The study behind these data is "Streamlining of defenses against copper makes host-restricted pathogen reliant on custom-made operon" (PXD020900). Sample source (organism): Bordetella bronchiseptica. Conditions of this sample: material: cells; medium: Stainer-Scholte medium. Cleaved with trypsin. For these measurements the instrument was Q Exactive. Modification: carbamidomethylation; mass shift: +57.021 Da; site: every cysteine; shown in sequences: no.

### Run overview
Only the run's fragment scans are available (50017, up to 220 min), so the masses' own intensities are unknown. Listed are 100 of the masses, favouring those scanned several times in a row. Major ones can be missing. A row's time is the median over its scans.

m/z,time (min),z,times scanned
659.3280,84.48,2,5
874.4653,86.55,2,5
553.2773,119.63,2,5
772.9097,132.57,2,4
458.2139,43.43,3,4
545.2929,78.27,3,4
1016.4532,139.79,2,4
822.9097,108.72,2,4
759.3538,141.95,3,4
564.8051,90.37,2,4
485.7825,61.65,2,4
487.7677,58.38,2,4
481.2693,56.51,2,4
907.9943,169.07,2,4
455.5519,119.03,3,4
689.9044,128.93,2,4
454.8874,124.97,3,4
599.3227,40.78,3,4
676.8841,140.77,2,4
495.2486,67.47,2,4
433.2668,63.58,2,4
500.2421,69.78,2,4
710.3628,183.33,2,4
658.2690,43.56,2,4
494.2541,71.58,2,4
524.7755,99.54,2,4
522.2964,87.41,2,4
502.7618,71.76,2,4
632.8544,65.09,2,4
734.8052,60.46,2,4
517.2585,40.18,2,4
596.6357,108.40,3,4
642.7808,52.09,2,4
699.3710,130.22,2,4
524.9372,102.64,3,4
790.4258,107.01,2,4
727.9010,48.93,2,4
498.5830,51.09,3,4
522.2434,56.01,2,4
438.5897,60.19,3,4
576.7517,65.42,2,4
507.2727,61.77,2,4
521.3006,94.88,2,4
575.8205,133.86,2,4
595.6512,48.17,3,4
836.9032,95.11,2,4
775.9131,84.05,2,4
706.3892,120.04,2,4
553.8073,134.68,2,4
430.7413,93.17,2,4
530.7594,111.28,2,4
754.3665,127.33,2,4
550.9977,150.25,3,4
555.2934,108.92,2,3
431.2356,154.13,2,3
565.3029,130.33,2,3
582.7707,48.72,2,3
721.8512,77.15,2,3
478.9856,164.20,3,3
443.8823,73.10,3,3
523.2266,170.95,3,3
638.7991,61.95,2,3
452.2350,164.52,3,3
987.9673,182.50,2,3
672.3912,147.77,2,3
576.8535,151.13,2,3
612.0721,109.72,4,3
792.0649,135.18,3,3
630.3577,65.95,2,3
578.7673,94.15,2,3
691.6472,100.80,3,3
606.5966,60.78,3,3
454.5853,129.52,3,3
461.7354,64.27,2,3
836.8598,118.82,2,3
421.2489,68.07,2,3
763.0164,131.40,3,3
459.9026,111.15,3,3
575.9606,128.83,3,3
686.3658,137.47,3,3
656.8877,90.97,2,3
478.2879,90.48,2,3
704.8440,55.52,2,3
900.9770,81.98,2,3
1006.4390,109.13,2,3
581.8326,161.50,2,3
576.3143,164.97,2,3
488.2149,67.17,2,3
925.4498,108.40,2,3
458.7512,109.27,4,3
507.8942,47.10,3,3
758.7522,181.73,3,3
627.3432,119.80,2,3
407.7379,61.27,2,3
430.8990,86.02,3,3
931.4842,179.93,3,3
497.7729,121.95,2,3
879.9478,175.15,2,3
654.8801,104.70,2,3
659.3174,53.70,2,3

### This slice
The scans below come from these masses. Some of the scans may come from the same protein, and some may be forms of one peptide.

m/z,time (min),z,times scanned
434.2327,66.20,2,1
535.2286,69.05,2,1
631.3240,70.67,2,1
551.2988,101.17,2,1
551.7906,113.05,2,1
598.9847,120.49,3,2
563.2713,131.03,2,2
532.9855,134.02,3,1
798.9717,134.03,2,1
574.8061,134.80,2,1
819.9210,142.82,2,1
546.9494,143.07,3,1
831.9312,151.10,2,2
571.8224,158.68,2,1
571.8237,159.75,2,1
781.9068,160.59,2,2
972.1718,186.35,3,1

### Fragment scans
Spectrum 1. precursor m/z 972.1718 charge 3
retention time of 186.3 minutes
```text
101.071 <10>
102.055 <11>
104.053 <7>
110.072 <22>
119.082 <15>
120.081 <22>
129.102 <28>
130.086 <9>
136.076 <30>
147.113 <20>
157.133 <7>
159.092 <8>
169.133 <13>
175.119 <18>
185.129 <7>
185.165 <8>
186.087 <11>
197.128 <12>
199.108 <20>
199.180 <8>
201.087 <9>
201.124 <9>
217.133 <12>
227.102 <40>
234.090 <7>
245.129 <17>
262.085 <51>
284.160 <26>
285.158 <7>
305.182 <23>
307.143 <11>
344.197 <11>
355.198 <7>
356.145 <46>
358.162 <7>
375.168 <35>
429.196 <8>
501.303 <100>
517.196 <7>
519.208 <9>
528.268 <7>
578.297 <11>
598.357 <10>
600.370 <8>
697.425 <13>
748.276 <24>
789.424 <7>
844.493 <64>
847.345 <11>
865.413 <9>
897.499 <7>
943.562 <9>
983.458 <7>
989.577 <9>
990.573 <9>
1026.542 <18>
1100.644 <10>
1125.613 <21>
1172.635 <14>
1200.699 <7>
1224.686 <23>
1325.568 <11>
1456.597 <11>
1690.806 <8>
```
Call: VKQELVAEEVVPEEYGGDVPFVPVSAK
Certainty: 99%
Fragment annotation:
```text
101.071 <10> (imm. Q)
102.055 <11> (imm. E)
104.053 <7> (?)
110.072 <22> (?)
119.082 <15> (?)
120.081 <22> (imm. F)
129.102 <28> (y1-H2O)
130.086 <9> (y1-NH3)
136.076 <30> (imm. Y)
147.113 <20> (y1)
157.133 <7> (?)
159.092 <8> (?)
169.133 <13> (?)
175.119 <18> (?)
185.129 <7> (?)
185.165 <8> (?)
186.087 <11> (?)
197.128 <12> (?)
199.108 <20> (?)
199.180 <8> (?)
201.087 <9> (?)
201.124 <9> (y2-NH3)
217.133 <12> (?)
227.102 <40> (?)
234.090 <7> (?)
245.129 <17> (?)
262.085 <51> (?)
284.160 <26> (int. PVS)
285.158 <7> (?)
305.182 <23> (y3)
307.143 <11> (?)
344.197 <11> (int. VPF)
355.198 <7> (int. PVSA)
356.145 <46> (int. PEE)
358.162 <7> (int. EEV)
375.168 <35> (?)
429.196 <8> (int. VAEE)
501.303 <100> (y5)
517.196 <7> (?)
519.208 <9> (int. PEEY)
528.268 <7> (?)
578.297 <11> (?)
598.357 <10> (b5)
600.370 <8> (y6)
697.425 <13> (b6)
748.276 <24> (?)
789.424 <7> (?)
844.493 <64> (y8)
847.345 <11> (?)
865.413 <9> (?)
897.499 <7> (b8)
943.562 <9> (y9)
983.458 <7> (?)
989.577 <9> (?)
990.573 <9> (?)
1026.542 <18> (b9)
1100.644 <10> (?)
1125.613 <21> (b10)
1172.635 <14> (y12)
1200.699 <7> (?)
1224.686 <23> (b11)
1325.568 <11> (?)
1456.597 <11> (?)
1690.806 <8> (?)
```

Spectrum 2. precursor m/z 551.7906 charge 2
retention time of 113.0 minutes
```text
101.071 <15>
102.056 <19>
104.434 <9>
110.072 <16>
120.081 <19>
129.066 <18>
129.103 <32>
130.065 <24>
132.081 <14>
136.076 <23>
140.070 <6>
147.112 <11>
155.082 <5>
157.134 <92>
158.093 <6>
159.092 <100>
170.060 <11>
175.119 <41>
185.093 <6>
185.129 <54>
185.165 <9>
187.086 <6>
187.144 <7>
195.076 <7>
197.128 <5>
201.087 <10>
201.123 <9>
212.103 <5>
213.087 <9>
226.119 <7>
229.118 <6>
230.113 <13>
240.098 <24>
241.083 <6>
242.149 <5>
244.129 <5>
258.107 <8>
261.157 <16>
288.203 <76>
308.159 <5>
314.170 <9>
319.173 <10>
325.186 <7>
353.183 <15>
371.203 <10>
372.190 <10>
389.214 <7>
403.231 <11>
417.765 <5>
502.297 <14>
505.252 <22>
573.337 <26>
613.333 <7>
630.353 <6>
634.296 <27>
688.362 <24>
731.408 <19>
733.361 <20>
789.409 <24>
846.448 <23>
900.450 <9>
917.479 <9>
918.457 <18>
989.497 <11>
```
Call: LAETN(+0.98)GIDLR
Certainty: 99%
Fragment annotation:
```text
101.071 <15> (?)
102.056 <19> (imm. E)
104.434 <9> (?)
110.072 <16> (?)
120.081 <19> (?)
129.066 <18> (?)
129.103 <32> (?)
130.065 <24> (?)
132.081 <14> (?)
136.076 <23> (?)
140.070 <6> (?)
147.112 <11> (?)
155.082 <5> (?)
157.134 <92> (a2)
158.093 <6> (y1-NH3)
159.092 <100> (?)
170.060 <11> (?)
175.119 <41> (y1)
185.093 <6> (?)
185.129 <54> (b2)
185.165 <9> (?)
187.086 <6> (?)
187.144 <7> (?)
195.076 <7> (?)
197.128 <5> (?)
201.087 <10> (?)
201.123 <9> (?)
212.103 <5> (?)
213.087 <9> (?)
226.119 <7> (?)
229.118 <6> (?)
230.113 <13> (?)
240.098 <24> (?)
241.083 <6> (?)
242.149 <5> (?)
244.129 <5> (?)
258.107 <8> (?)
261.157 <16> (?)
288.203 <76> (y2)
308.159 <5> (?)
314.170 <9> (b3)
319.173 <10> (?)
325.186 <7> (?)
353.183 <15> (?)
371.203 <10> (?)
372.190 <10> (?)
389.214 <7> (?)
403.231 <11> (y3)
417.765 <5> (?)
502.297 <14> (?)
505.252 <22> (?)
573.337 <26> (y5)
613.333 <7> (?)
630.353 <6> (?)
634.296 <27> (?)
688.362 <24> (y6)
731.408 <19> (?)
733.361 <20> (?)
789.409 <24> (y7)
846.448 <23> (?)
900.450 <9> (y8-H2O)
917.479 <9> (?)
918.457 <18> (y8)
989.497 <11> (y9)
```

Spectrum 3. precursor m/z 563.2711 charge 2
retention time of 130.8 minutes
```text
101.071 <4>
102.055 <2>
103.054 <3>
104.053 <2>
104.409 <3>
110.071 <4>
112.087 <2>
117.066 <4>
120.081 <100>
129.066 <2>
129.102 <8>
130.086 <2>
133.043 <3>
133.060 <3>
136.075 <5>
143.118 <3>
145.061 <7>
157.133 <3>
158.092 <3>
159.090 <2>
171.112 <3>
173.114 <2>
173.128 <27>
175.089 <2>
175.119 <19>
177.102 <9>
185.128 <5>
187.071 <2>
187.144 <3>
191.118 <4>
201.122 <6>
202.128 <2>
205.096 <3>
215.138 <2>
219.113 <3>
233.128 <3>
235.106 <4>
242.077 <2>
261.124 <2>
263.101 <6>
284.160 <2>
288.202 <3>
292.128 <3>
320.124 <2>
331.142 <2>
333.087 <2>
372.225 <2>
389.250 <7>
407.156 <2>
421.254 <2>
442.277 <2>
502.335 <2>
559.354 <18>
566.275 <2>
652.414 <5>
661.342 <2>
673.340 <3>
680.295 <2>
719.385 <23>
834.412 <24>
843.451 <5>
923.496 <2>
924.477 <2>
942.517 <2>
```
Call: SGFDCGLTLR
Certainty: 99%
Fragment annotation:
```text
101.071 <4> (?)
102.055 <2> (?)
103.054 <3> (?)
104.053 <2> (?)
104.409 <3> (?)
110.071 <4> (?)
112.087 <2> (imm. R-NH3)
117.066 <4> (a2)
120.081 <100> (imm. F)
129.066 <2> (?)
129.102 <8> (?)
130.086 <2> (?)
133.043 <3> (imm. C(cam))
133.060 <3> (?)
136.075 <5> (?)
143.118 <3> (int. GL-CO)
145.061 <7> (b2)
157.133 <3> (?)
158.092 <3> (y1-NH3)
159.090 <2> (?)
171.112 <3> (int. GL)
173.114 <2> (?)
173.128 <27> (?)
175.089 <2> (?)
175.119 <19> (y1)
177.102 <9> (int. GF-CO)
185.128 <5> (?)
187.071 <2> (?)
187.144 <3> (int. LT-CO)
191.118 <4> (?)
201.122 <6> (?)
202.128 <2> (?)
205.096 <3> (int. GF)
215.138 <2> (int. LT)
219.113 <3> (?)
233.128 <3> (?)
235.106 <4> (int. FD-CO)
242.077 <2> (?)
261.124 <2> (?)
263.101 <6> (int. FD)
284.160 <2> (?)
288.202 <3> (y2)
292.128 <3> (b3)
320.124 <2> (int. GFD)
331.142 <2> (int. CGL)
333.087 <2> (int. DCG)
372.225 <2> (y3-NH3)
389.250 <7> (y3)
407.156 <2> (b4)
421.254 <2> (?)
442.277 <2> (?)
502.335 <2> (y4)
559.354 <18> (y5)
566.275 <2> (?)
652.414 <5> (?)
661.342 <2> (?)
673.340 <3> (?)
680.295 <2> (?)
719.385 <23> (y6)
834.412 <24> (y7)
843.451 <5> (?)
923.496 <2> (?)
924.477 <2> (?)
942.517 <2> (?)
```

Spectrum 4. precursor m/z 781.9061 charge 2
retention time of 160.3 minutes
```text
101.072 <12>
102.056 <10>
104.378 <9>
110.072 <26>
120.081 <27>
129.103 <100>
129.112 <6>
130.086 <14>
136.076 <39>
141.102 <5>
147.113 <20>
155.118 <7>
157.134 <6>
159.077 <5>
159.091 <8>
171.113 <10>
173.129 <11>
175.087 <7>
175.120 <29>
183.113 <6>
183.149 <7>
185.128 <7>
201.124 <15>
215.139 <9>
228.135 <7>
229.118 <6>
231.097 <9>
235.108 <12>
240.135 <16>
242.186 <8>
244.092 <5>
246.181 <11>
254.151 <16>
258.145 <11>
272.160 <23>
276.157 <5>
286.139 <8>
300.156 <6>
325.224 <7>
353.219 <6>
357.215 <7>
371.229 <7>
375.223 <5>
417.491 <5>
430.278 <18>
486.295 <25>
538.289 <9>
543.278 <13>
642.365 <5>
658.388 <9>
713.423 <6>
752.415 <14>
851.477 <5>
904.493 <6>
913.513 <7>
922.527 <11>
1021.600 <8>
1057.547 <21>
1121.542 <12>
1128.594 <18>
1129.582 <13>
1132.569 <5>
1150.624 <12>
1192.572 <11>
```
Call: IGTVAGCM(+15.99)VLDGVVR
Certainty: 99%
Fragment annotation:
```text
101.072 <12> (?)
102.056 <10> (?)
104.378 <9> (?)
110.072 <26> (?)
120.081 <27> (?)
129.103 <100> (?)
129.112 <6> (imm. R)
130.086 <14> (?)
136.076 <39> (?)
141.102 <5> (?)
147.113 <20> (?)
155.118 <7> (?)
157.134 <6> (?)
159.077 <5> (?)
159.091 <8> (?)
171.113 <10> (b2)
173.129 <11> (?)
175.087 <7> (?)
175.120 <29> (y1)
183.113 <6> (?)
183.149 <7> (?)
185.128 <7> (?)
201.124 <15> (?)
215.139 <9> (?)
228.135 <7> (?)
229.118 <6> (?)
231.097 <9> (?)
235.108 <12> (?)
240.135 <16> (?)
242.186 <8> (?)
244.092 <5> (?)
246.181 <11> (?)
254.151 <16> (b3-H2O)
258.145 <11> (?)
272.160 <23> (b3)
276.157 <5> (?)
286.139 <8> (?)
300.156 <6> (?)
325.224 <7> (?)
353.219 <6> (b4-H2O)
357.215 <7> (?)
371.229 <7> (b4)
375.223 <5> (?)
417.491 <5> (?)
430.278 <18> (y4)
486.295 <25> (?)
538.289 <9> (?)
543.278 <13> (?)
642.365 <5> (?)
658.388 <9> (y6)
713.423 <6> (?)
752.415 <14> (?)
851.477 <5> (?)
904.493 <6> (y8)
913.513 <7> (?)
922.527 <11> (?)
1021.600 <8> (?)
1057.547 <21> (y10-CH4SO)
1121.542 <12> (y10)
1128.594 <18> (?)
1129.582 <13> (?)
1132.569 <5> (?)
1150.624 <12> (?)
1192.572 <11> (y11)
```
Further peaks fit a co-eluting peptide: GDLKEVAVTIYEVK/2 at m/z 782.44, with y1 147.113 | y2 246.181 | b3 286.139 | y3 375.223 | y4 538.289 | b5 543.278 | y6 752.415 | y8 922.527 | y9 1021.600

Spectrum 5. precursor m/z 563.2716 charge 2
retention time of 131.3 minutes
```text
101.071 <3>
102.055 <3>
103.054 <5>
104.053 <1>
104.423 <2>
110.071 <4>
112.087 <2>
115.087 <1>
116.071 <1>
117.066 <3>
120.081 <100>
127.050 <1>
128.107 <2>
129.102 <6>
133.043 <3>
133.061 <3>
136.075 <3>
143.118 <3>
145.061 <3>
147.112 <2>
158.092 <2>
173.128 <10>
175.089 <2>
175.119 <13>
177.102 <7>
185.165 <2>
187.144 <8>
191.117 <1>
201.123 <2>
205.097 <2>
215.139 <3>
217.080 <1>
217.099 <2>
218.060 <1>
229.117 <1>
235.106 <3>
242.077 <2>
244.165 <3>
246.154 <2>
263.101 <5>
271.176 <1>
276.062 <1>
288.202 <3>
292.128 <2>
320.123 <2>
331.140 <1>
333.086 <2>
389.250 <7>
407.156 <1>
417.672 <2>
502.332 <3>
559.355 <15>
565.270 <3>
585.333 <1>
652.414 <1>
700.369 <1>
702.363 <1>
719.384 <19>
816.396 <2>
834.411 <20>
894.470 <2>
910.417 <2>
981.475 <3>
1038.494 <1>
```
The same precursor as scan 3. Shared peaks include that scan's b4, y1, y2, y3, y4, y5, y6 and y7.
Call: SGFDCGLTLR
Certainty: 99%
Fragment annotation:
```text
101.071 <3> (?)
102.055 <3> (?)
103.054 <5> (?)
104.053 <1> (?)
104.423 <2> (?)
110.071 <4> (?)
112.087 <2> (imm. R-NH3)
115.087 <1> (?)
116.071 <1> (?)
117.066 <3> (a2)
120.081 <100> (imm. F)
127.050 <1> (b2-H2O)
128.107 <2> (?)
129.102 <6> (?)
133.043 <3> (imm. C(cam))
133.061 <3> (?)
136.075 <3> (?)
143.118 <3> (?)
145.061 <3> (b2)
147.112 <2> (?)
158.092 <2> (y1-NH3)
173.128 <10> (?)
175.089 <2> (?)
175.119 <13> (y1)
177.102 <7> (int. GF-CO)
185.165 <2> (?)
187.144 <8> (int. LT-CO)
191.117 <1> (?)
201.123 <2> (?)
205.097 <2> (int. GF)
215.139 <3> (int. LT)
217.080 <1> (?)
217.099 <2> (?)
218.060 <1> (int. CG)
229.117 <1> (?)
235.106 <3> (int. FD-CO)
242.077 <2> (?)
244.165 <3> (?)
246.154 <2> (?)
263.101 <5> (int. FD)
271.176 <1> (y2-NH3)
276.062 <1> (int. DC)
288.202 <3> (y2)
292.128 <2> (b3)
320.123 <2> (int. GFD)
331.140 <1> (int. CGL)
333.086 <2> (int. DCG)
389.250 <7> (y3)
407.156 <1> (b4)
417.672 <2> (?)
502.332 <3> (y4)
559.355 <15> (y5)
565.270 <3> (?)
585.333 <1> (?)
652.414 <1> (?)
700.369 <1> (?)
702.363 <1> (y6-NH3)
719.384 <19> (y6)
816.396 <2> (y7-H2O)
834.411 <20> (y7)
894.470 <2> (?)
910.417 <2> (?)
981.475 <3> (y8)
1038.494 <1> (y9)
```

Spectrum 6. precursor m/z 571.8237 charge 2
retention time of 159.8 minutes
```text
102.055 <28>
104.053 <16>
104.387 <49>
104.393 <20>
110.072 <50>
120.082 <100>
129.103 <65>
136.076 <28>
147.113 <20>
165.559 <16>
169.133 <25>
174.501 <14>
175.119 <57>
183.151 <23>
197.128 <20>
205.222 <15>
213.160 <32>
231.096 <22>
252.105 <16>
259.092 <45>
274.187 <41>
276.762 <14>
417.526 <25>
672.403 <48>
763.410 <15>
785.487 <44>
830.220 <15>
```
Call: EEVIGLVEVR
Certainty: 99%
Fragment annotation:
```text
102.055 <28> (a1)
104.053 <16> (?)
104.387 <49> (?)
104.393 <20> (?)
110.072 <50> (?)
120.082 <100> (?)
129.103 <65> (?)
136.076 <28> (?)
147.113 <20> (?)
165.559 <16> (?)
169.133 <25> (?)
174.501 <14> (?)
175.119 <57> (y1)
183.151 <23> (?)
197.128 <20> (?)
205.222 <15> (?)
213.160 <32> (?)
231.096 <22> (a2)
252.105 <16> (?)
259.092 <45> (b2)
274.187 <41> (y2)
276.762 <14> (?)
417.526 <25> (?)
672.403 <48> (y6)
763.410 <15> (?)
785.487 <44> (y7)
830.220 <15> (?)
```

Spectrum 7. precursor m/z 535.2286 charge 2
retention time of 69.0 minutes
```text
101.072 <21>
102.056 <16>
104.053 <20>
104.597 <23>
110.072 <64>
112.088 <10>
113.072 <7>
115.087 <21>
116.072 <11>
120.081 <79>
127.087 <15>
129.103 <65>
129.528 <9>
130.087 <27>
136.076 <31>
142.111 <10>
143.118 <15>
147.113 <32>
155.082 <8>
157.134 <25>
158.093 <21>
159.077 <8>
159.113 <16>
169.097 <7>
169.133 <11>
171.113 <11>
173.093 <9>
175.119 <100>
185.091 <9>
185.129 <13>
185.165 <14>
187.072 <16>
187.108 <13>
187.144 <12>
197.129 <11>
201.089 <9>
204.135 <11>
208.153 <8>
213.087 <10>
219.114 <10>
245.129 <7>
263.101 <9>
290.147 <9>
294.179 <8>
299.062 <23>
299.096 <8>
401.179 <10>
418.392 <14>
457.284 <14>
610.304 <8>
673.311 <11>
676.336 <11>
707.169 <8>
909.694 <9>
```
Call: no reliable match

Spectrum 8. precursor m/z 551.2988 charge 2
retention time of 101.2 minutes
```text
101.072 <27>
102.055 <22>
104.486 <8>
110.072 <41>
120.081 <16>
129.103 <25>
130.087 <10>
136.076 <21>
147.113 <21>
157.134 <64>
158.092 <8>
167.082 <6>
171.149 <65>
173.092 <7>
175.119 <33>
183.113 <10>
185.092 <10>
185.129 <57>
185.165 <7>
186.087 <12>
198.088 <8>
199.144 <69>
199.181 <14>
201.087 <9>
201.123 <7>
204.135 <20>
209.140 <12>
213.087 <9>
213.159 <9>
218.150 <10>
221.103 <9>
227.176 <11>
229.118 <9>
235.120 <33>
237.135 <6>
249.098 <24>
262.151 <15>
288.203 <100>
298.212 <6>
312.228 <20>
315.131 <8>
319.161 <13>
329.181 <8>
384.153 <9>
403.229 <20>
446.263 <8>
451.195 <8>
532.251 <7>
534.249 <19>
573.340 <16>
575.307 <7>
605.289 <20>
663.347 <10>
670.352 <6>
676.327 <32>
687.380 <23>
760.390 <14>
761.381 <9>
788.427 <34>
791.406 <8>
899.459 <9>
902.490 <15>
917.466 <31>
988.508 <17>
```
Relative to scan 2, the neutral mass is about 0.98 Da lighter. Shared peaks include that scan's b2, y1, y2, y3 and y5. Shifted by that mass: that scan's y6 to 687.380, y7 to 788.427, y8 to 917.466, y9 to 988.508.
Call: LAETNGIDLR
Certainty: 99%
Fragment annotation:
```text
101.072 <27> (?)
102.055 <22> (imm. E)
104.486 <8> (?)
110.072 <41> (?)
120.081 <16> (?)
129.103 <25> (?)
130.087 <10> (?)
136.076 <21> (?)
147.113 <21> (?)
157.134 <64> (a2)
158.092 <8> (y1-NH3)
167.082 <6> (?)
171.149 <65> (?)
173.092 <7> (?)
175.119 <33> (y1)
183.113 <10> (?)
185.092 <10> (?)
185.129 <57> (b2)
185.165 <7> (?)
186.087 <12> (?)
198.088 <8> (?)
199.144 <69> (?)
199.181 <14> (?)
201.087 <9> (?)
201.123 <7> (?)
204.135 <20> (?)
209.140 <12> (?)
213.087 <9> (?)
213.159 <9> (?)
218.150 <10> (?)
221.103 <9> (?)
227.176 <11> (?)
229.118 <9> (?)
235.120 <33> (?)
237.135 <6> (?)
249.098 <24> (?)
262.151 <15> (?)
288.203 <100> (y2)
298.212 <6> (?)
312.228 <20> (?)
315.131 <8> (?)
319.161 <13> (?)
329.181 <8> (?)
384.153 <9> (?)
403.229 <20> (y3)
446.263 <8> (?)
451.195 <8> (?)
532.251 <7> (?)
534.249 <19> (?)
573.340 <16> (y5)
575.307 <7> (?)
605.289 <20> (?)
663.347 <10> (?)
670.352 <6> (y6-NH3)
676.327 <32> (?)
687.380 <23> (y6)
760.390 <14> (?)
761.381 <9> (?)
788.427 <34> (y7)
791.406 <8> (?)
899.459 <9> (y8-H2O)
902.490 <15> (?)
917.466 <31> (y8)
988.508 <17> (y9)
```

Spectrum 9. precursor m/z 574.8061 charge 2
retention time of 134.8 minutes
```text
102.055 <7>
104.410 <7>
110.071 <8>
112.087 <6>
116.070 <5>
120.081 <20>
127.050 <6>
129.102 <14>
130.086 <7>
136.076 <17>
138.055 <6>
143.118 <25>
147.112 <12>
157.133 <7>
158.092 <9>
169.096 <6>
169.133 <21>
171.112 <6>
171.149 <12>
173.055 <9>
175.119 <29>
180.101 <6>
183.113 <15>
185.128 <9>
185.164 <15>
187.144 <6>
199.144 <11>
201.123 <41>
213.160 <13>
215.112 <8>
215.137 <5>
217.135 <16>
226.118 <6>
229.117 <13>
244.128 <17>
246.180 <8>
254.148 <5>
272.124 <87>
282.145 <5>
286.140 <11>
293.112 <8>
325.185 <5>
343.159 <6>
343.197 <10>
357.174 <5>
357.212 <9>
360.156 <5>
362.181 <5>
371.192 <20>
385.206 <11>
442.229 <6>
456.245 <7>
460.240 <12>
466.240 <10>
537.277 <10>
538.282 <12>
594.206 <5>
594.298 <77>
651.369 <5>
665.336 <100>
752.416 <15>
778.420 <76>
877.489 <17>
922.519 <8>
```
Call: GDVVLAGASFGR
Certainty: 99%
Fragment annotation:
```text
102.055 <7> (?)
104.410 <7> (?)
110.071 <8> (?)
112.087 <6> (imm. R-NH3)
116.070 <5> (?)
120.081 <20> (imm. F)
127.050 <6> (?)
129.102 <14> (?)
130.086 <7> (?)
136.076 <17> (?)
138.055 <6> (?)
143.118 <25> (?)
147.112 <12> (?)
157.133 <7> (int. LA-CO)
158.092 <9> (y1-NH3)
169.096 <6> (?)
169.133 <21> (?)
171.112 <6> (?)
171.149 <12> (int. VV-CO)
173.055 <9> (b2)
175.119 <29> (y1)
180.101 <6> (?)
183.113 <15> (?)
185.128 <9> (int. LA)
185.164 <15> (int. VL-CO)
187.144 <6> (?)
199.144 <11> (int. VV)
201.123 <41> (?)
213.160 <13> (int. VL)
215.112 <8> (y2-NH3)
215.137 <5> (?)
217.135 <16> (?)
226.118 <6> (?)
229.117 <13> (?)
244.128 <17> (a3)
246.180 <8> (?)
254.148 <5> (?)
272.124 <87> (b3)
282.145 <5> (?)
286.140 <11> (?)
293.112 <8> (?)
325.185 <5> (?)
343.159 <6> (?)
343.197 <10> (a4)
357.174 <5> (?)
357.212 <9> (?)
360.156 <5> (?)
362.181 <5> (y3-NH3)
371.192 <20> (b4)
385.206 <11> (?)
442.229 <6> (?)
456.245 <7> (?)
460.240 <12> (?)
466.240 <10> (y4)
537.277 <10> (y5)
538.282 <12> (?)
594.206 <5> (?)
594.298 <77> (y6)
651.369 <5> (?)
665.336 <100> (y7)
752.416 <15> (?)
778.420 <76> (y8)
877.489 <17> (y9)
922.519 <8> (?)
```

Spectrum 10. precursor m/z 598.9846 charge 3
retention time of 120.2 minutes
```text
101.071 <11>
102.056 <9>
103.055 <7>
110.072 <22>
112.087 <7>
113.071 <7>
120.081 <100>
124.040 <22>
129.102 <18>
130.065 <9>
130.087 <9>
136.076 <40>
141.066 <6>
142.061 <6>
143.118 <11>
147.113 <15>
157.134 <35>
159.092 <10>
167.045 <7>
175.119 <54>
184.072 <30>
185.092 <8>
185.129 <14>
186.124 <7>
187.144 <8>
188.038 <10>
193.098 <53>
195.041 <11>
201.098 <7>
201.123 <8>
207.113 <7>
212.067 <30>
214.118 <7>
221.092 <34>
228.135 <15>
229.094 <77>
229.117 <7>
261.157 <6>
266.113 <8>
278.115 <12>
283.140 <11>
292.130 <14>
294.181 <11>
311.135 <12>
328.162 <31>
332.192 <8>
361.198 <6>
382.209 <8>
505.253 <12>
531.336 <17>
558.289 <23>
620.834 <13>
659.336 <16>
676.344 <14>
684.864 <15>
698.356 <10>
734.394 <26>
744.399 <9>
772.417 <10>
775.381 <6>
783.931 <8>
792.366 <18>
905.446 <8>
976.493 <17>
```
Call: NNVVQWTGHLDSLRR
Certainty: 90%
Fragment annotation:
```text
101.071 <11> (imm. Q)
102.056 <9> (?)
103.055 <7> (?)
110.072 <22> (imm. H)
112.087 <7> (imm. R-NH3)
113.071 <7> (?)
120.081 <100> (?)
124.040 <22> (?)
129.102 <18> (?)
130.065 <9> (?)
130.087 <9> (?)
136.076 <40> (?)
141.066 <6> (?)
142.061 <6> (?)
143.118 <11> (?)
147.113 <15> (?)
157.134 <35> (?)
159.092 <10> (imm. W)
167.045 <7> (?)
175.119 <54> (y1)
184.072 <30> (?)
185.092 <8> (?)
185.129 <14> (?)
186.124 <7> (?)
187.144 <8> (?)
188.038 <10> (?)
193.098 <53> (?)
195.041 <11> (?)
201.098 <7> (a2)
201.123 <8> (?)
207.113 <7> (?)
212.067 <30> (b2-NH3)
214.118 <7> (?)
221.092 <34> (?)
228.135 <15> (?)
229.094 <77> (b2)
229.117 <7> (?)
261.157 <6> (?)
266.113 <8> (?)
278.115 <12> (?)
283.140 <11> (?)
292.130 <14> (?)
294.181 <11> (?)
311.135 <12> (b3-NH3)
328.162 <31> (b3)
332.192 <8> (?)
361.198 <6> (?)
382.209 <8> (?)
505.253 <12> (?)
531.336 <17> (y4)
558.289 <23> (?)
620.834 <13> (y10 2+)
659.336 <16> (?)
676.344 <14> (y11-NH3 2+)
684.864 <15> (y11 2+)
698.356 <10> (?)
734.394 <26> (y12 2+)
744.399 <9> (?)
772.417 <10> (?)
775.381 <6> (?)
783.931 <8> (y13 2+)
792.366 <18> (?)
905.446 <8> (?)
976.493 <17> (?)
```

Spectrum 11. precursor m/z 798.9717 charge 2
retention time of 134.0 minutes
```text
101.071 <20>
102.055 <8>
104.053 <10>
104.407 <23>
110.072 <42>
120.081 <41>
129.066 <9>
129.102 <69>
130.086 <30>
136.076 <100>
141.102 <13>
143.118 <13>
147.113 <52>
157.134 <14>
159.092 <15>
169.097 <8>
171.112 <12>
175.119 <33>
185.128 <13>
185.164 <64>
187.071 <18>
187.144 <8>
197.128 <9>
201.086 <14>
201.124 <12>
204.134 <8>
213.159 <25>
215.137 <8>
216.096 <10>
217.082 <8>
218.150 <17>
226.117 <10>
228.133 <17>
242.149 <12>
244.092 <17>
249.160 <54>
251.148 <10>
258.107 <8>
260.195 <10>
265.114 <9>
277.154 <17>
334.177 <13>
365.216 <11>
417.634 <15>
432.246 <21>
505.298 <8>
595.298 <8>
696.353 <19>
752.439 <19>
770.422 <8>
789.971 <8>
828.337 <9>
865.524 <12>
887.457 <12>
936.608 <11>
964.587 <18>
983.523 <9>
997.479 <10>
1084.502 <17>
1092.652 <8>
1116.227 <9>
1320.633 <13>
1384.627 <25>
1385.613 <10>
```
Call: GRGPVATILVQSGTLK
Certainty: 90%
Fragment annotation:
```text
101.071 <20> (imm. Q)
102.055 <8> (?)
104.053 <10> (?)
104.407 <23> (?)
110.072 <42> (?)
120.081 <41> (?)
129.066 <9> (?)
129.102 <69> (y1-H2O)
130.086 <30> (y1-NH3)
136.076 <100> (?)
141.102 <13> (?)
143.118 <13> (?)
147.113 <52> (y1)
157.134 <14> (?)
159.092 <15> (?)
169.097 <8> (?)
171.112 <12> (?)
175.119 <33> (?)
185.128 <13> (?)
185.164 <64> (?)
187.071 <18> (?)
187.144 <8> (?)
197.128 <9> (?)
201.086 <14> (?)
201.124 <12> (?)
204.134 <8> (?)
213.159 <25> (?)
215.137 <8> (?)
216.096 <10> (?)
217.082 <8> (?)
218.150 <17> (?)
226.117 <10> (?)
228.133 <17> (?)
242.149 <12> (?)
244.092 <17> (?)
249.160 <54> (?)
251.148 <10> (?)
258.107 <8> (?)
260.195 <10> (y2)
265.114 <9> (?)
277.154 <17> (?)
334.177 <13> (?)
365.216 <11> (?)
417.634 <15> (?)
432.246 <21> (?)
505.298 <8> (y5)
595.298 <8> (?)
696.353 <19> (?)
752.439 <19> (b8)
770.422 <8> (?)
789.971 <8> (parent-H2O 2+)
828.337 <9> (?)
865.524 <12> (b9)
887.457 <12> (?)
936.608 <11> (?)
964.587 <18> (b10)
983.523 <9> (?)
997.479 <10> (?)
1084.502 <17> (?)
1092.652 <8> (b11)
1116.227 <9> (?)
1320.633 <13> (?)
1384.627 <25> (?)
1385.613 <10> (?)
```

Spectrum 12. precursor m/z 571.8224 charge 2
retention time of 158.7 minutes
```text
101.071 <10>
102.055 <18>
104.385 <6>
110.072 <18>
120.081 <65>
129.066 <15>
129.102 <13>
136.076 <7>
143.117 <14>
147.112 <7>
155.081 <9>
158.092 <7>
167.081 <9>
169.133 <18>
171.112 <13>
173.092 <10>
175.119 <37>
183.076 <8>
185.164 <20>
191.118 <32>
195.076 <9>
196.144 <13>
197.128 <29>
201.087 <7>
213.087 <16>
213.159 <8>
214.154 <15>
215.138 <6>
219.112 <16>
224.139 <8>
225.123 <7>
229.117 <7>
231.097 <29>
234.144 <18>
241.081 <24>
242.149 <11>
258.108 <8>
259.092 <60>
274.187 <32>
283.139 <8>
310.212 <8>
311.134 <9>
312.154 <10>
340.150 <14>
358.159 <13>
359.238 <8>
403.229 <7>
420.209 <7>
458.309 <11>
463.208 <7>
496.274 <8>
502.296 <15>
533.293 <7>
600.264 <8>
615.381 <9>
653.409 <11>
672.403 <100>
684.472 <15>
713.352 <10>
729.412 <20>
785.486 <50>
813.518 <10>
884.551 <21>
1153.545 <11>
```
The same precursor as scan 6. Shared peaks include scan 6's b2, y1, y2, y6 and y7.
Call: EEVIGLVEVR
Certainty: 99%
Fragment annotation:
```text
101.071 <10> (?)
102.055 <18> (a1)
104.385 <6> (?)
110.072 <18> (?)
120.081 <65> (?)
129.066 <15> (?)
129.102 <13> (?)
136.076 <7> (?)
143.117 <14> (int. IG-CO)
147.112 <7> (?)
155.081 <9> (?)
158.092 <7> (y1-NH3)
167.081 <9> (?)
169.133 <18> (?)
171.112 <13> (int. IG)
173.092 <10> (?)
175.119 <37> (y1)
183.076 <8> (?)
185.164 <20> (int. VI-CO)
191.118 <32> (?)
195.076 <9> (?)
196.144 <13> (?)
197.128 <29> (?)
201.087 <7> (?)
213.087 <16> (?)
213.159 <8> (int. VI)
214.154 <15> (?)
215.138 <6> (?)
219.112 <16> (?)
224.139 <8> (?)
225.123 <7> (?)
229.117 <7> (int. EV)
231.097 <29> (a2)
234.144 <18> (?)
241.081 <24> (b2-H2O)
242.149 <11> (?)
258.108 <8> (?)
259.092 <60> (b2)
274.187 <32> (y2)
283.139 <8> (?)
310.212 <8> (?)
311.134 <9> (?)
312.154 <10> (?)
340.150 <14> (b3-H2O)
358.159 <13> (b3)
359.238 <8> (?)
403.229 <7> (y3)
420.209 <7> (?)
458.309 <11> (?)
463.208 <7> (?)
496.274 <8> (?)
502.296 <15> (y4)
533.293 <7> (?)
600.264 <8> (?)
615.381 <9> (y5)
653.409 <11> (?)
672.403 <100> (y6)
684.472 <15> (?)
713.352 <10> (?)
729.412 <20> (?)
785.486 <50> (y7)
813.518 <10> (?)
884.551 <21> (y8)
1153.545 <11> (?)
```

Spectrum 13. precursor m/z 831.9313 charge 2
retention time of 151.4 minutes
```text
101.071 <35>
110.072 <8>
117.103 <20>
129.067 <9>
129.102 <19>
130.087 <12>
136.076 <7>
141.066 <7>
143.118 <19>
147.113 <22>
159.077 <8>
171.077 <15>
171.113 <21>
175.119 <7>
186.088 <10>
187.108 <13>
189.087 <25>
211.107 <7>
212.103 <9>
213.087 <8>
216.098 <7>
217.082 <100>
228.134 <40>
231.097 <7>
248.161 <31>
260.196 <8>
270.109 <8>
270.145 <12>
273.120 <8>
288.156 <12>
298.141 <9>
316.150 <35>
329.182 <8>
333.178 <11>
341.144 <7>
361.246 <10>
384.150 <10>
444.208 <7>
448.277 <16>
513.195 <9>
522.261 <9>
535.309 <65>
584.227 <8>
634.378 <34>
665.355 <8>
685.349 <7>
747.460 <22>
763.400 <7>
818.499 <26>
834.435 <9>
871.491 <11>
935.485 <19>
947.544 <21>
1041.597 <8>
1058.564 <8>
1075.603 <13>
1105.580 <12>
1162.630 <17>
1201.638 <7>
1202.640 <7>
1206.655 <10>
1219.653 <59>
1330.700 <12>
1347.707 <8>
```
Call: TDVQGSQEALVSSLTK
Certainty: 99%
Fragment annotation:
```text
101.071 <35> (imm. Q)
110.072 <8> (?)
117.103 <20> (?)
129.067 <9> (?)
129.102 <19> (y1-H2O)
130.087 <12> (y1-NH3)
136.076 <7> (?)
141.066 <7> (?)
143.118 <19> (?)
147.113 <22> (y1)
159.077 <8> (?)
171.077 <15> (?)
171.113 <21> (?)
175.119 <7> (?)
186.088 <10> (int. QG)
187.108 <13> (int. VS)
189.087 <25> (a2)
211.107 <7> (?)
212.103 <9> (?)
213.087 <8> (?)
216.098 <7> (int. SQ)
217.082 <100> (b2)
228.134 <40> (?)
231.097 <7> (?)
248.161 <31> (y2)
260.196 <8> (?)
270.109 <8> (?)
270.145 <12> (?)
273.120 <8> (int. QGS)
288.156 <12> (a3)
298.141 <9> (b3-H2O)
316.150 <35> (b3)
329.182 <8> (?)
333.178 <11> (?)
341.144 <7> (?)
361.246 <10> (y3)
384.150 <10> (?)
444.208 <7> (b4)
448.277 <16> (y4)
513.195 <9> (?)
522.261 <9> (?)
535.309 <65> (y5)
584.227 <8> (?)
634.378 <34> (y6)
665.355 <8> (y13-H2O 2+)
685.349 <7> (?)
747.460 <22> (y7)
763.400 <7> (?)
818.499 <26> (y8)
834.435 <9> (?)
871.491 <11> (?)
935.485 <19> (?)
947.544 <21> (y9)
1041.597 <8> (?)
1058.564 <8> (y10-NH3)
1075.603 <13> (y10)
1105.580 <12> (?)
1162.630 <17> (y11)
1201.638 <7> (y12-H2O)
1202.640 <7> (y12-H2O M+1)
1206.655 <10> (?)
1219.653 <59> (y12)
1330.700 <12> (?)
1347.707 <8> (y13)
```
Further peaks fit a co-eluting peptide: VAGTETGITALQM(+15.99)DIK/2 at m/z 832.43, with b2 171.113 | b3 228.134 | y2 260.196 | b4 329.182 | y4 522.261 | y6 763.400 | y7 834.435 | y8 935.485

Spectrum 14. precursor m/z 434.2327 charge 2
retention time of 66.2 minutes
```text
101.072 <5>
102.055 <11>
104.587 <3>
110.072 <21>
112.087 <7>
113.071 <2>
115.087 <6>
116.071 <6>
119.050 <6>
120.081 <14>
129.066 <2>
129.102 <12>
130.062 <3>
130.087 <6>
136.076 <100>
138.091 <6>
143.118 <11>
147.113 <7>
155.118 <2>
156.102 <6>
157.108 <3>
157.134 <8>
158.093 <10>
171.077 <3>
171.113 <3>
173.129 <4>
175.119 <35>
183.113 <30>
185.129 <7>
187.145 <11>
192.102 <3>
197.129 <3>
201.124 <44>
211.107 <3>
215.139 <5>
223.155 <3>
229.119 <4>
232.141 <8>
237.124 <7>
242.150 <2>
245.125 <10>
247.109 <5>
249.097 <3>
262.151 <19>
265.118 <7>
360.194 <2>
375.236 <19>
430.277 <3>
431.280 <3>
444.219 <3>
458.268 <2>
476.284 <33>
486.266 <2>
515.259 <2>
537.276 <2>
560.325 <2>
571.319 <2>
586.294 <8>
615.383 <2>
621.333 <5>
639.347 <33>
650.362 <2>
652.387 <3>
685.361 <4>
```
Call: EVYTISR
Certainty: 99%
Fragment annotation:
```text
101.072 <5> (?)
102.055 <11> (a1)
104.587 <3> (?)
110.072 <21> (?)
112.087 <7> (imm. R-NH3)
113.071 <2> (?)
115.087 <6> (?)
116.071 <6> (?)
119.050 <6> (?)
120.081 <14> (?)
129.066 <2> (?)
129.102 <12> (?)
130.062 <3> (?)
130.087 <6> (?)
136.076 <100> (imm. Y)
138.091 <6> (?)
143.118 <11> (?)
147.113 <7> (?)
155.118 <2> (?)
156.102 <6> (?)
157.108 <3> (y1-H2O)
157.134 <8> (?)
158.093 <10> (y1-NH3)
171.077 <3> (?)
171.113 <3> (?)
173.129 <4> (?)
175.119 <35> (y1)
183.113 <30> (?)
185.129 <7> (?)
187.145 <11> (int. TI-CO)
192.102 <3> (?)
197.129 <3> (int. TI-H2O)
201.124 <44> (a2)
211.107 <3> (b2-H2O)
215.139 <5> (int. TI)
223.155 <3> (?)
229.119 <4> (b2)
232.141 <8> (?)
237.124 <7> (int. YT-CO)
242.150 <2> (?)
245.125 <10> (y2-NH3)
247.109 <5> (int. YT-H2O)
249.097 <3> (?)
262.151 <19> (y2)
265.118 <7> (int. YT)
360.194 <2> (?)
375.236 <19> (y3)
430.277 <3> (?)
431.280 <3> (?)
444.219 <3> (?)
458.268 <2> (y4-H2O)
476.284 <33> (y4)
486.266 <2> (?)
515.259 <2> (?)
537.276 <2> (?)
560.325 <2> (?)
571.319 <2> (?)
586.294 <8> (?)
615.383 <2> (?)
621.333 <5> (y5-H2O)
639.347 <33> (y5)
650.362 <2> (?)
652.387 <3> (?)
685.361 <4> (?)
```

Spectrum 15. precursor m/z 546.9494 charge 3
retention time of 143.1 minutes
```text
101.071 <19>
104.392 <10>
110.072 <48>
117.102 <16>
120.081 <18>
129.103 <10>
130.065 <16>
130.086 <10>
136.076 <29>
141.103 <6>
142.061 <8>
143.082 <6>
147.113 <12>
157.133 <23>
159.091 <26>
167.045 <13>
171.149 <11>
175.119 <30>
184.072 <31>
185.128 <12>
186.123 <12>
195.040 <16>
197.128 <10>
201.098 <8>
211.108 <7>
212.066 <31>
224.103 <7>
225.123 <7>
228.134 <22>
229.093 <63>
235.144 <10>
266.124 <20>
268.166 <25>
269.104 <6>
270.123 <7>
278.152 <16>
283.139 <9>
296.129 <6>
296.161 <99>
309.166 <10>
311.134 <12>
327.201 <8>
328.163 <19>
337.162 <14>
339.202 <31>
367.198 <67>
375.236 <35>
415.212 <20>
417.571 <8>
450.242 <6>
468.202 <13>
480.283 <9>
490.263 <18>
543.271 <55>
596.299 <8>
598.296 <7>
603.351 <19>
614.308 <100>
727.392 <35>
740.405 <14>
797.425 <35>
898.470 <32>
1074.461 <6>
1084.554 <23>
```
Relative to scan 10, the neutral mass is about 156.11 Da lighter. Recurring here: scan 10's b2, b3 and y1. Moved by the same mass: scan 10's y4 to 375.236 (y3 here).
Call: NNVVQWTGHLDSLR
Certainty: 99%
Fragment annotation:
```text
101.071 <19> (imm. Q)
104.392 <10> (?)
110.072 <48> (imm. H)
117.102 <16> (?)
120.081 <18> (?)
129.103 <10> (?)
130.065 <16> (?)
130.086 <10> (?)
136.076 <29> (?)
141.103 <6> (?)
142.061 <8> (?)
143.082 <6> (?)
147.113 <12> (?)
157.133 <23> (?)
159.091 <26> (imm. W)
167.045 <13> (?)
171.149 <11> (?)
175.119 <30> (y1)
184.072 <31> (?)
185.128 <12> (?)
186.123 <12> (?)
195.040 <16> (?)
197.128 <10> (?)
201.098 <8> (a2)
211.108 <7> (?)
212.066 <31> (b2-NH3)
224.103 <7> (?)
225.123 <7> (?)
228.134 <22> (?)
229.093 <63> (b2)
235.144 <10> (?)
266.124 <20> (?)
268.166 <25> (?)
269.104 <6> (?)
270.123 <7> (?)
278.152 <16> (?)
283.139 <9> (?)
296.129 <6> (?)
296.161 <99> (?)
309.166 <10> (?)
311.134 <12> (b3-NH3)
327.201 <8> (int. VVQ)
328.163 <19> (b3)
337.162 <14> (?)
339.202 <31> (?)
367.198 <67> (?)
375.236 <35> (y3)
415.212 <20> (?)
417.571 <8> (?)
450.242 <6> (?)
468.202 <13> (?)
480.283 <9> (?)
490.263 <18> (y4)
543.271 <55> (?)
596.299 <8> (?)
598.296 <7> (y10-NH3 2+)
603.351 <19> (y5)
614.308 <100> (?)
727.392 <35> (?)
740.405 <14> (y6)
797.425 <35> (y7)
898.470 <32> (y8)
1074.461 <6> (?)
1084.554 <23> (y9)
```

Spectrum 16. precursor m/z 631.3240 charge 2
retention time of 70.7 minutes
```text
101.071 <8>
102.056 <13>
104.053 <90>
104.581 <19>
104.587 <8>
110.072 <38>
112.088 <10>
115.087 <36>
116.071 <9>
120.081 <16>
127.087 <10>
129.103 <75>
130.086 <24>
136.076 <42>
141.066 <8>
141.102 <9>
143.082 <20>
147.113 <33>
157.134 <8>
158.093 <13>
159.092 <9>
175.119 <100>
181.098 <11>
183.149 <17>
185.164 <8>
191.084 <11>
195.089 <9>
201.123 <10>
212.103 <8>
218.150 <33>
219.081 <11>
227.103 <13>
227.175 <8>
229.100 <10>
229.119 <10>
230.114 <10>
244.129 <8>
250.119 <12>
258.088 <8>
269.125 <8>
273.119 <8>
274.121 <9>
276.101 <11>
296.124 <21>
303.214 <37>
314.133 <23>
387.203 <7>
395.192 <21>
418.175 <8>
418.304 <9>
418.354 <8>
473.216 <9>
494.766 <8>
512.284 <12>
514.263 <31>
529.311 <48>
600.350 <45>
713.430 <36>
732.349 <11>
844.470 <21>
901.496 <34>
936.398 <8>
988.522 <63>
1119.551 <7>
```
Call: AAMSGMLAPEKR
Certainty: 99%
Fragment annotation:
```text
101.071 <8> (?)
102.056 <13> (imm. E)
104.053 <90> (imm. M)
104.581 <19> (?)
104.587 <8> (?)
110.072 <38> (?)
112.088 <10> (imm. R-NH3)
115.087 <36> (a2)
116.071 <9> (?)
120.081 <16> (?)
127.087 <10> (?)
129.103 <75> (?)
130.086 <24> (?)
136.076 <42> (?)
141.066 <8> (?)
141.102 <9> (?)
143.082 <20> (b2)
147.113 <33> (?)
157.134 <8> (?)
158.093 <13> (y1-NH3)
159.092 <9> (?)
175.119 <100> (y1)
181.098 <11> (?)
183.149 <17> (?)
185.164 <8> (?)
191.084 <11> (int. MS-CO)
195.089 <9> (?)
201.123 <10> (?)
212.103 <8> (?)
218.150 <33> (?)
219.081 <11> (int. MS)
227.103 <13> (int. PE)
227.175 <8> (?)
229.100 <10> (?)
229.119 <10> (?)
230.114 <10> (?)
244.129 <8> (?)
250.119 <12> (?)
258.088 <8> (?)
269.125 <8> (?)
273.119 <8> (?)
274.121 <9> (b3)
276.101 <11> (int. MSG)
296.124 <21> (?)
303.214 <37> (y2)
314.133 <23> (?)
387.203 <7> (?)
395.192 <21> (?)
418.175 <8> (b5)
418.304 <9> (?)
418.354 <8> (?)
473.216 <9> (?)
494.766 <8> (y9 2+)
512.284 <12> (y4-NH3)
514.263 <31> (?)
529.311 <48> (y4)
600.350 <45> (y5)
713.430 <36> (y6)
732.349 <11> (?)
844.470 <21> (y7)
901.496 <34> (y8)
936.398 <8> (?)
988.522 <63> (y9)
1119.551 <7> (y10)
```

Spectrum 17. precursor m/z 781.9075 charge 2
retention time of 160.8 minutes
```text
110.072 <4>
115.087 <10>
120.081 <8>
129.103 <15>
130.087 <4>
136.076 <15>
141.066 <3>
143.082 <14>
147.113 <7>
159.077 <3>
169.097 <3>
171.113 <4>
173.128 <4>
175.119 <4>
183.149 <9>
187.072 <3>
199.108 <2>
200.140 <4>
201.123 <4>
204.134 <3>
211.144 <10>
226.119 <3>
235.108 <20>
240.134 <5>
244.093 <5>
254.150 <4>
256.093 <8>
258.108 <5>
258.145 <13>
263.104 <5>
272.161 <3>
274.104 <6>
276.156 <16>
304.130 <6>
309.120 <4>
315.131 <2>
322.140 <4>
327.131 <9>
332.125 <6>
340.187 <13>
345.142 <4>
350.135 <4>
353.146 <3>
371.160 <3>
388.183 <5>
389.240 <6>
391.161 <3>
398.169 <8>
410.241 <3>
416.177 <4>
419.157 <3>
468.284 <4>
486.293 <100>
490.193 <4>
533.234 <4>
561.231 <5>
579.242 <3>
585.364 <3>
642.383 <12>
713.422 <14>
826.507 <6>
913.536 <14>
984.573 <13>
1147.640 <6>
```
Call: IGTVAGCM(+15.99)VLDGVVR
Certainty: 45%
Fragment annotation:
```text
110.072 <4> (?)
115.087 <10> (?)
120.081 <8> (?)
129.103 <15> (?)
130.087 <4> (?)
136.076 <15> (?)
141.066 <3> (?)
143.082 <14> (?)
147.113 <7> (?)
159.077 <3> (?)
169.097 <3> (?)
171.113 <4> (b2)
173.128 <4> (?)
175.119 <4> (y1)
183.149 <9> (?)
187.072 <3> (?)
199.108 <2> (?)
200.140 <4> (?)
201.123 <4> (?)
204.134 <3> (?)
211.144 <10> (?)
226.119 <3> (?)
235.108 <20> (?)
240.134 <5> (?)
244.093 <5> (?)
254.150 <4> (b3-H2O)
256.093 <8> (?)
258.108 <5> (?)
258.145 <13> (?)
263.104 <5> (?)
272.161 <3> (b3)
274.104 <6> (?)
276.156 <16> (?)
304.130 <6> (?)
309.120 <4> (?)
315.131 <2> (?)
322.140 <4> (?)
327.131 <9> (?)
332.125 <6> (?)
340.187 <13> (?)
345.142 <4> (?)
350.135 <4> (?)
353.146 <3> (?)
371.160 <3> (?)
388.183 <5> (?)
389.240 <6> (?)
391.161 <3> (?)
398.169 <8> (?)
410.241 <3> (?)
416.177 <4> (?)
419.157 <3> (?)
468.284 <4> (?)
486.293 <100> (?)
490.193 <4> (?)
533.234 <4> (?)
561.231 <5> (?)
579.242 <3> (?)
585.364 <3> (?)
642.383 <12> (?)
713.422 <14> (?)
826.507 <6> (?)
913.536 <14> (?)
984.573 <13> (?)
1147.640 <6> (?)
```

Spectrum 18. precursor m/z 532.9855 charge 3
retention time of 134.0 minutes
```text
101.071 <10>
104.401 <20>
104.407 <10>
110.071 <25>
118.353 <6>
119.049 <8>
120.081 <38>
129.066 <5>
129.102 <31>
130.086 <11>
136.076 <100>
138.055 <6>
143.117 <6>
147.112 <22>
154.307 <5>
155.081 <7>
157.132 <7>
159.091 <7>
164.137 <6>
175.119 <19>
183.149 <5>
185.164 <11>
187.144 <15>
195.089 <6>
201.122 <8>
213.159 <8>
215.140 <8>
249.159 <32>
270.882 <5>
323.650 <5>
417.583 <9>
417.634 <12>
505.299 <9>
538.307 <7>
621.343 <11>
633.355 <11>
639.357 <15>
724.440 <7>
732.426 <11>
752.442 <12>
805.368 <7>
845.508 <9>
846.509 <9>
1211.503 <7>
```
The same neutral mass as scan 11, at another charge and at about the same time. Recurring here: scan 11's b8, y1 and y5.
Call: GRGPVATILVQSGTLK
Certainty: 90%
Fragment annotation:
```text
101.071 <10> (imm. Q)
104.401 <20> (?)
104.407 <10> (?)
110.071 <25> (?)
118.353 <6> (?)
119.049 <8> (?)
120.081 <38> (?)
129.066 <5> (?)
129.102 <31> (y1-H2O)
130.086 <11> (y1-NH3)
136.076 <100> (?)
138.055 <6> (?)
143.117 <6> (?)
147.112 <22> (y1)
154.307 <5> (?)
155.081 <7> (?)
157.132 <7> (?)
159.091 <7> (?)
164.137 <6> (?)
175.119 <19> (?)
183.149 <5> (?)
185.164 <11> (?)
187.144 <15> (?)
195.089 <6> (?)
201.122 <8> (y4-NH3 2+)
213.159 <8> (?)
215.140 <8> (?)
249.159 <32> (?)
270.882 <5> (?)
323.650 <5> (?)
417.583 <9> (?)
417.634 <12> (?)
505.299 <9> (y5)
538.307 <7> (b6)
621.343 <11> (b7-H2O)
633.355 <11> (y6)
639.357 <15> (b7)
724.440 <7> (?)
732.426 <11> (y7)
752.442 <12> (b8)
805.368 <7> (?)
845.508 <9> (y8)
846.509 <9> (y8 M+1)
1211.503 <7> (?)
```

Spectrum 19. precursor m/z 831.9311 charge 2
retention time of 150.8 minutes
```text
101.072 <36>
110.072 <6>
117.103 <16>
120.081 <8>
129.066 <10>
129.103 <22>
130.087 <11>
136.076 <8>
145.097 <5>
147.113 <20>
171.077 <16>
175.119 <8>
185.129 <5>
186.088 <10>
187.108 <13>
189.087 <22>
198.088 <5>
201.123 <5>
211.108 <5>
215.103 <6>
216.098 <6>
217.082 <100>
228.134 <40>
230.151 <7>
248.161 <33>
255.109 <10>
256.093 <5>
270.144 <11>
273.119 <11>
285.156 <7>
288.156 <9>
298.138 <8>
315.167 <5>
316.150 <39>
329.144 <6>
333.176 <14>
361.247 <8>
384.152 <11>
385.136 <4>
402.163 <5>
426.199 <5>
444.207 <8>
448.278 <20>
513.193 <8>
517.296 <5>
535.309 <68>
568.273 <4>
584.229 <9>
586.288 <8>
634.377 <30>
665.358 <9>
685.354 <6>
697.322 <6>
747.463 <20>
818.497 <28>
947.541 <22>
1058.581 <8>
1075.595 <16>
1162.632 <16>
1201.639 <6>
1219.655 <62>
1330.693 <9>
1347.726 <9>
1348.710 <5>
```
The same precursor as scan 13. The peaks in common include that scan's y5, y6, y7, y8, y9, y10, y11 and y12.
Call: TDVQGSQEALVSSLTK
Certainty: 99%
Fragment annotation:
```text
101.072 <36> (imm. Q)
110.072 <6> (?)
117.103 <16> (?)
120.081 <8> (?)
129.066 <10> (?)
129.103 <22> (y1-H2O)
130.087 <11> (y1-NH3)
136.076 <8> (?)
145.097 <5> (?)
147.113 <20> (y1)
171.077 <16> (?)
175.119 <8> (?)
185.129 <5> (int. AL)
186.088 <10> (int. QG)
187.108 <13> (int. VS)
189.087 <22> (a2)
198.088 <5> (int. SQ-H2O)
201.123 <5> (int. SL)
211.108 <5> (?)
215.103 <6> (int. DV)
216.098 <6> (int. SQ)
217.082 <100> (b2)
228.134 <40> (int. VQ)
230.151 <7> (y2-H2O)
248.161 <33> (y2)
255.109 <10> (int. QGS-H2O)
256.093 <5> (?)
270.144 <11> (?)
273.119 <11> (int. QGS)
285.156 <7> (int. VQG)
288.156 <9> (a3)
298.138 <8> (b3-H2O)
315.167 <5> (?)
316.150 <39> (b3)
329.144 <6> (int. QEA)
333.176 <14> (?)
361.247 <8> (y3)
384.152 <11> (?)
385.136 <4> (?)
402.163 <5> (int. GSQE)
426.199 <5> (b4-H2O)
444.207 <8> (b4)
448.278 <20> (y4)
513.193 <8> (?)
517.296 <5> (y5-H2O)
535.309 <68> (y5)
568.273 <4> (?)
584.229 <9> (?)
586.288 <8> (?)
634.377 <30> (y6)
665.358 <9> (y13-H2O 2+)
685.354 <6> (?)
697.322 <6> (?)
747.463 <20> (y7)
818.497 <28> (y8)
947.541 <22> (y9)
1058.581 <8> (y10-NH3)
1075.595 <16> (y10)
1162.632 <16> (y11)
1201.639 <6> (y12-H2O)
1219.655 <62> (y12)
1330.693 <9> (y13-NH3)
1347.726 <9> (?)
1348.710 <5> (?)
```

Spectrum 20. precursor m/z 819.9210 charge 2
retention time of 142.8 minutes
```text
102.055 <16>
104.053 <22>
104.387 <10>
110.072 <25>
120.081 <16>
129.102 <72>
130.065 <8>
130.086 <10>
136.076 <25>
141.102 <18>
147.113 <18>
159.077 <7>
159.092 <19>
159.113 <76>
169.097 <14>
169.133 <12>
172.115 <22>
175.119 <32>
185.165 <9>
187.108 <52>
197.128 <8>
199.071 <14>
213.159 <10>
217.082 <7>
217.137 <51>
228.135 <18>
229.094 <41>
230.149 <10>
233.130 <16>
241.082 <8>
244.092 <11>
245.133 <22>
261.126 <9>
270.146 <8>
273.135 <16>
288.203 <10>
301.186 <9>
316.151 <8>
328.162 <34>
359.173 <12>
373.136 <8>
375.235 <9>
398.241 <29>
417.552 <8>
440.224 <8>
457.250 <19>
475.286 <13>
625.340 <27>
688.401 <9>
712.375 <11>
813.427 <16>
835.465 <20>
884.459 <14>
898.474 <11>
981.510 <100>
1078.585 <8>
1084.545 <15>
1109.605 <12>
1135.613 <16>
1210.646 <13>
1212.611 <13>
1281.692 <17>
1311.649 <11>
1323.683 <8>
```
Same neutral mass as scan 15, at another charge and at about the same time. Shared peaks include scan 15's b2, b3, y1, y3, y8 and y9.
Call: NNVVQWTGHLDSLR
Certainty: 99%
Fragment annotation:
```text
102.055 <16> (?)
104.053 <22> (?)
104.387 <10> (?)
110.072 <25> (imm. H)
120.081 <16> (?)
129.102 <72> (?)
130.065 <8> (?)
130.086 <10> (?)
136.076 <25> (?)
141.102 <18> (?)
147.113 <18> (?)
159.077 <7> (?)
159.092 <19> (imm. W)
159.113 <76> (?)
169.097 <14> (?)
169.133 <12> (?)
172.115 <22> (?)
175.119 <32> (y1)
185.165 <9> (?)
187.108 <52> (?)
197.128 <8> (?)
199.071 <14> (?)
213.159 <10> (?)
217.082 <7> (?)
217.137 <51> (?)
228.135 <18> (?)
229.094 <41> (b2)
230.149 <10> (?)
233.130 <16> (?)
241.082 <8> (?)
244.092 <11> (?)
245.133 <22> (?)
261.126 <9> (?)
270.146 <8> (?)
273.135 <16> (?)
288.203 <10> (y2)
301.186 <9> (?)
316.151 <8> (?)
328.162 <34> (b3)
359.173 <12> (?)
373.136 <8> (?)
375.235 <9> (y3)
398.241 <29> (?)
417.552 <8> (?)
440.224 <8> (?)
457.250 <19> (?)
475.286 <13> (?)
625.340 <27> (?)
688.401 <9> (?)
712.375 <11> (?)
813.427 <16> (?)
835.465 <20> (?)
884.459 <14> (?)
898.474 <11> (y8)
981.510 <100> (?)
1078.585 <8> (?)
1084.545 <15> (y9)
1109.605 <12> (?)
1135.613 <16> (?)
1210.646 <13> (?)
1212.611 <13> (y10)
1281.692 <17> (?)
1311.649 <11> (?)
1323.683 <8> (?)
```
Further peaks fit a co-eluting peptide: M(+15.99)LNWEEENIATKPATSPAPAGGR/3 at m/z 819.40, with b2 261.126 | y5 457.250 | y7 625.340 | y8 712.375 | y10 884.459 | y11 981.510 | y12 1109.605 | y13 1210.646 | y14 1281.692

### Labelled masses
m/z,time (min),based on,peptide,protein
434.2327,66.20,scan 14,EVYTISR,infB
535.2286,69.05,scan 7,unlabelled,-
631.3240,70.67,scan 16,AAMSGMLAPEKR,infB
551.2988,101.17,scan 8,LAETNGIDLR,infB
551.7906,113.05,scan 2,LAETN(+0.98)GIDLR,infB
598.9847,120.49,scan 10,NNVVQWTGHLDSLRR,infB
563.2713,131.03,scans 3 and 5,SGFDCGLTLR,infB
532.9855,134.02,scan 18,GRGPVATILVQSGTLK,infB
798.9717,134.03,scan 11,GRGPVATILVQSGTLK,infB
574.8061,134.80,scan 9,GDVVLAGASFGR,infB
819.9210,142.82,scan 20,NNVVQWTGHLDSLR,infB
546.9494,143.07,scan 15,NNVVQWTGHLDSLR,infB
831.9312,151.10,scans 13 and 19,TDVQGSQEALVSSLTK,infB
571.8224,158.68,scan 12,EEVIGLVEVR,infB
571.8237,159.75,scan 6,EEVIGLVEVR,infB
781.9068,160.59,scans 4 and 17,IGTVAGCM(+15.99)VLDGVVR,infB
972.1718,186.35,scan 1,VKQELVAEEVVPEEYGGDVPFVPVSAK,infB

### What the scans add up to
- Scans 1, 2, 3, 4, 5, 6, 8, 9, 10, 11, 12, 13, 14, 15, 16, 18, 19 and 20: 12 peptides of Translation initiation factor IF-2 (infB, Q7WHG2). These scans cover residues 619-645, 686-701, 703-714, 803-818, 865-874, 888-931, 941-955 and 965-974 of its 997 residues. Scan 17 may belong here too.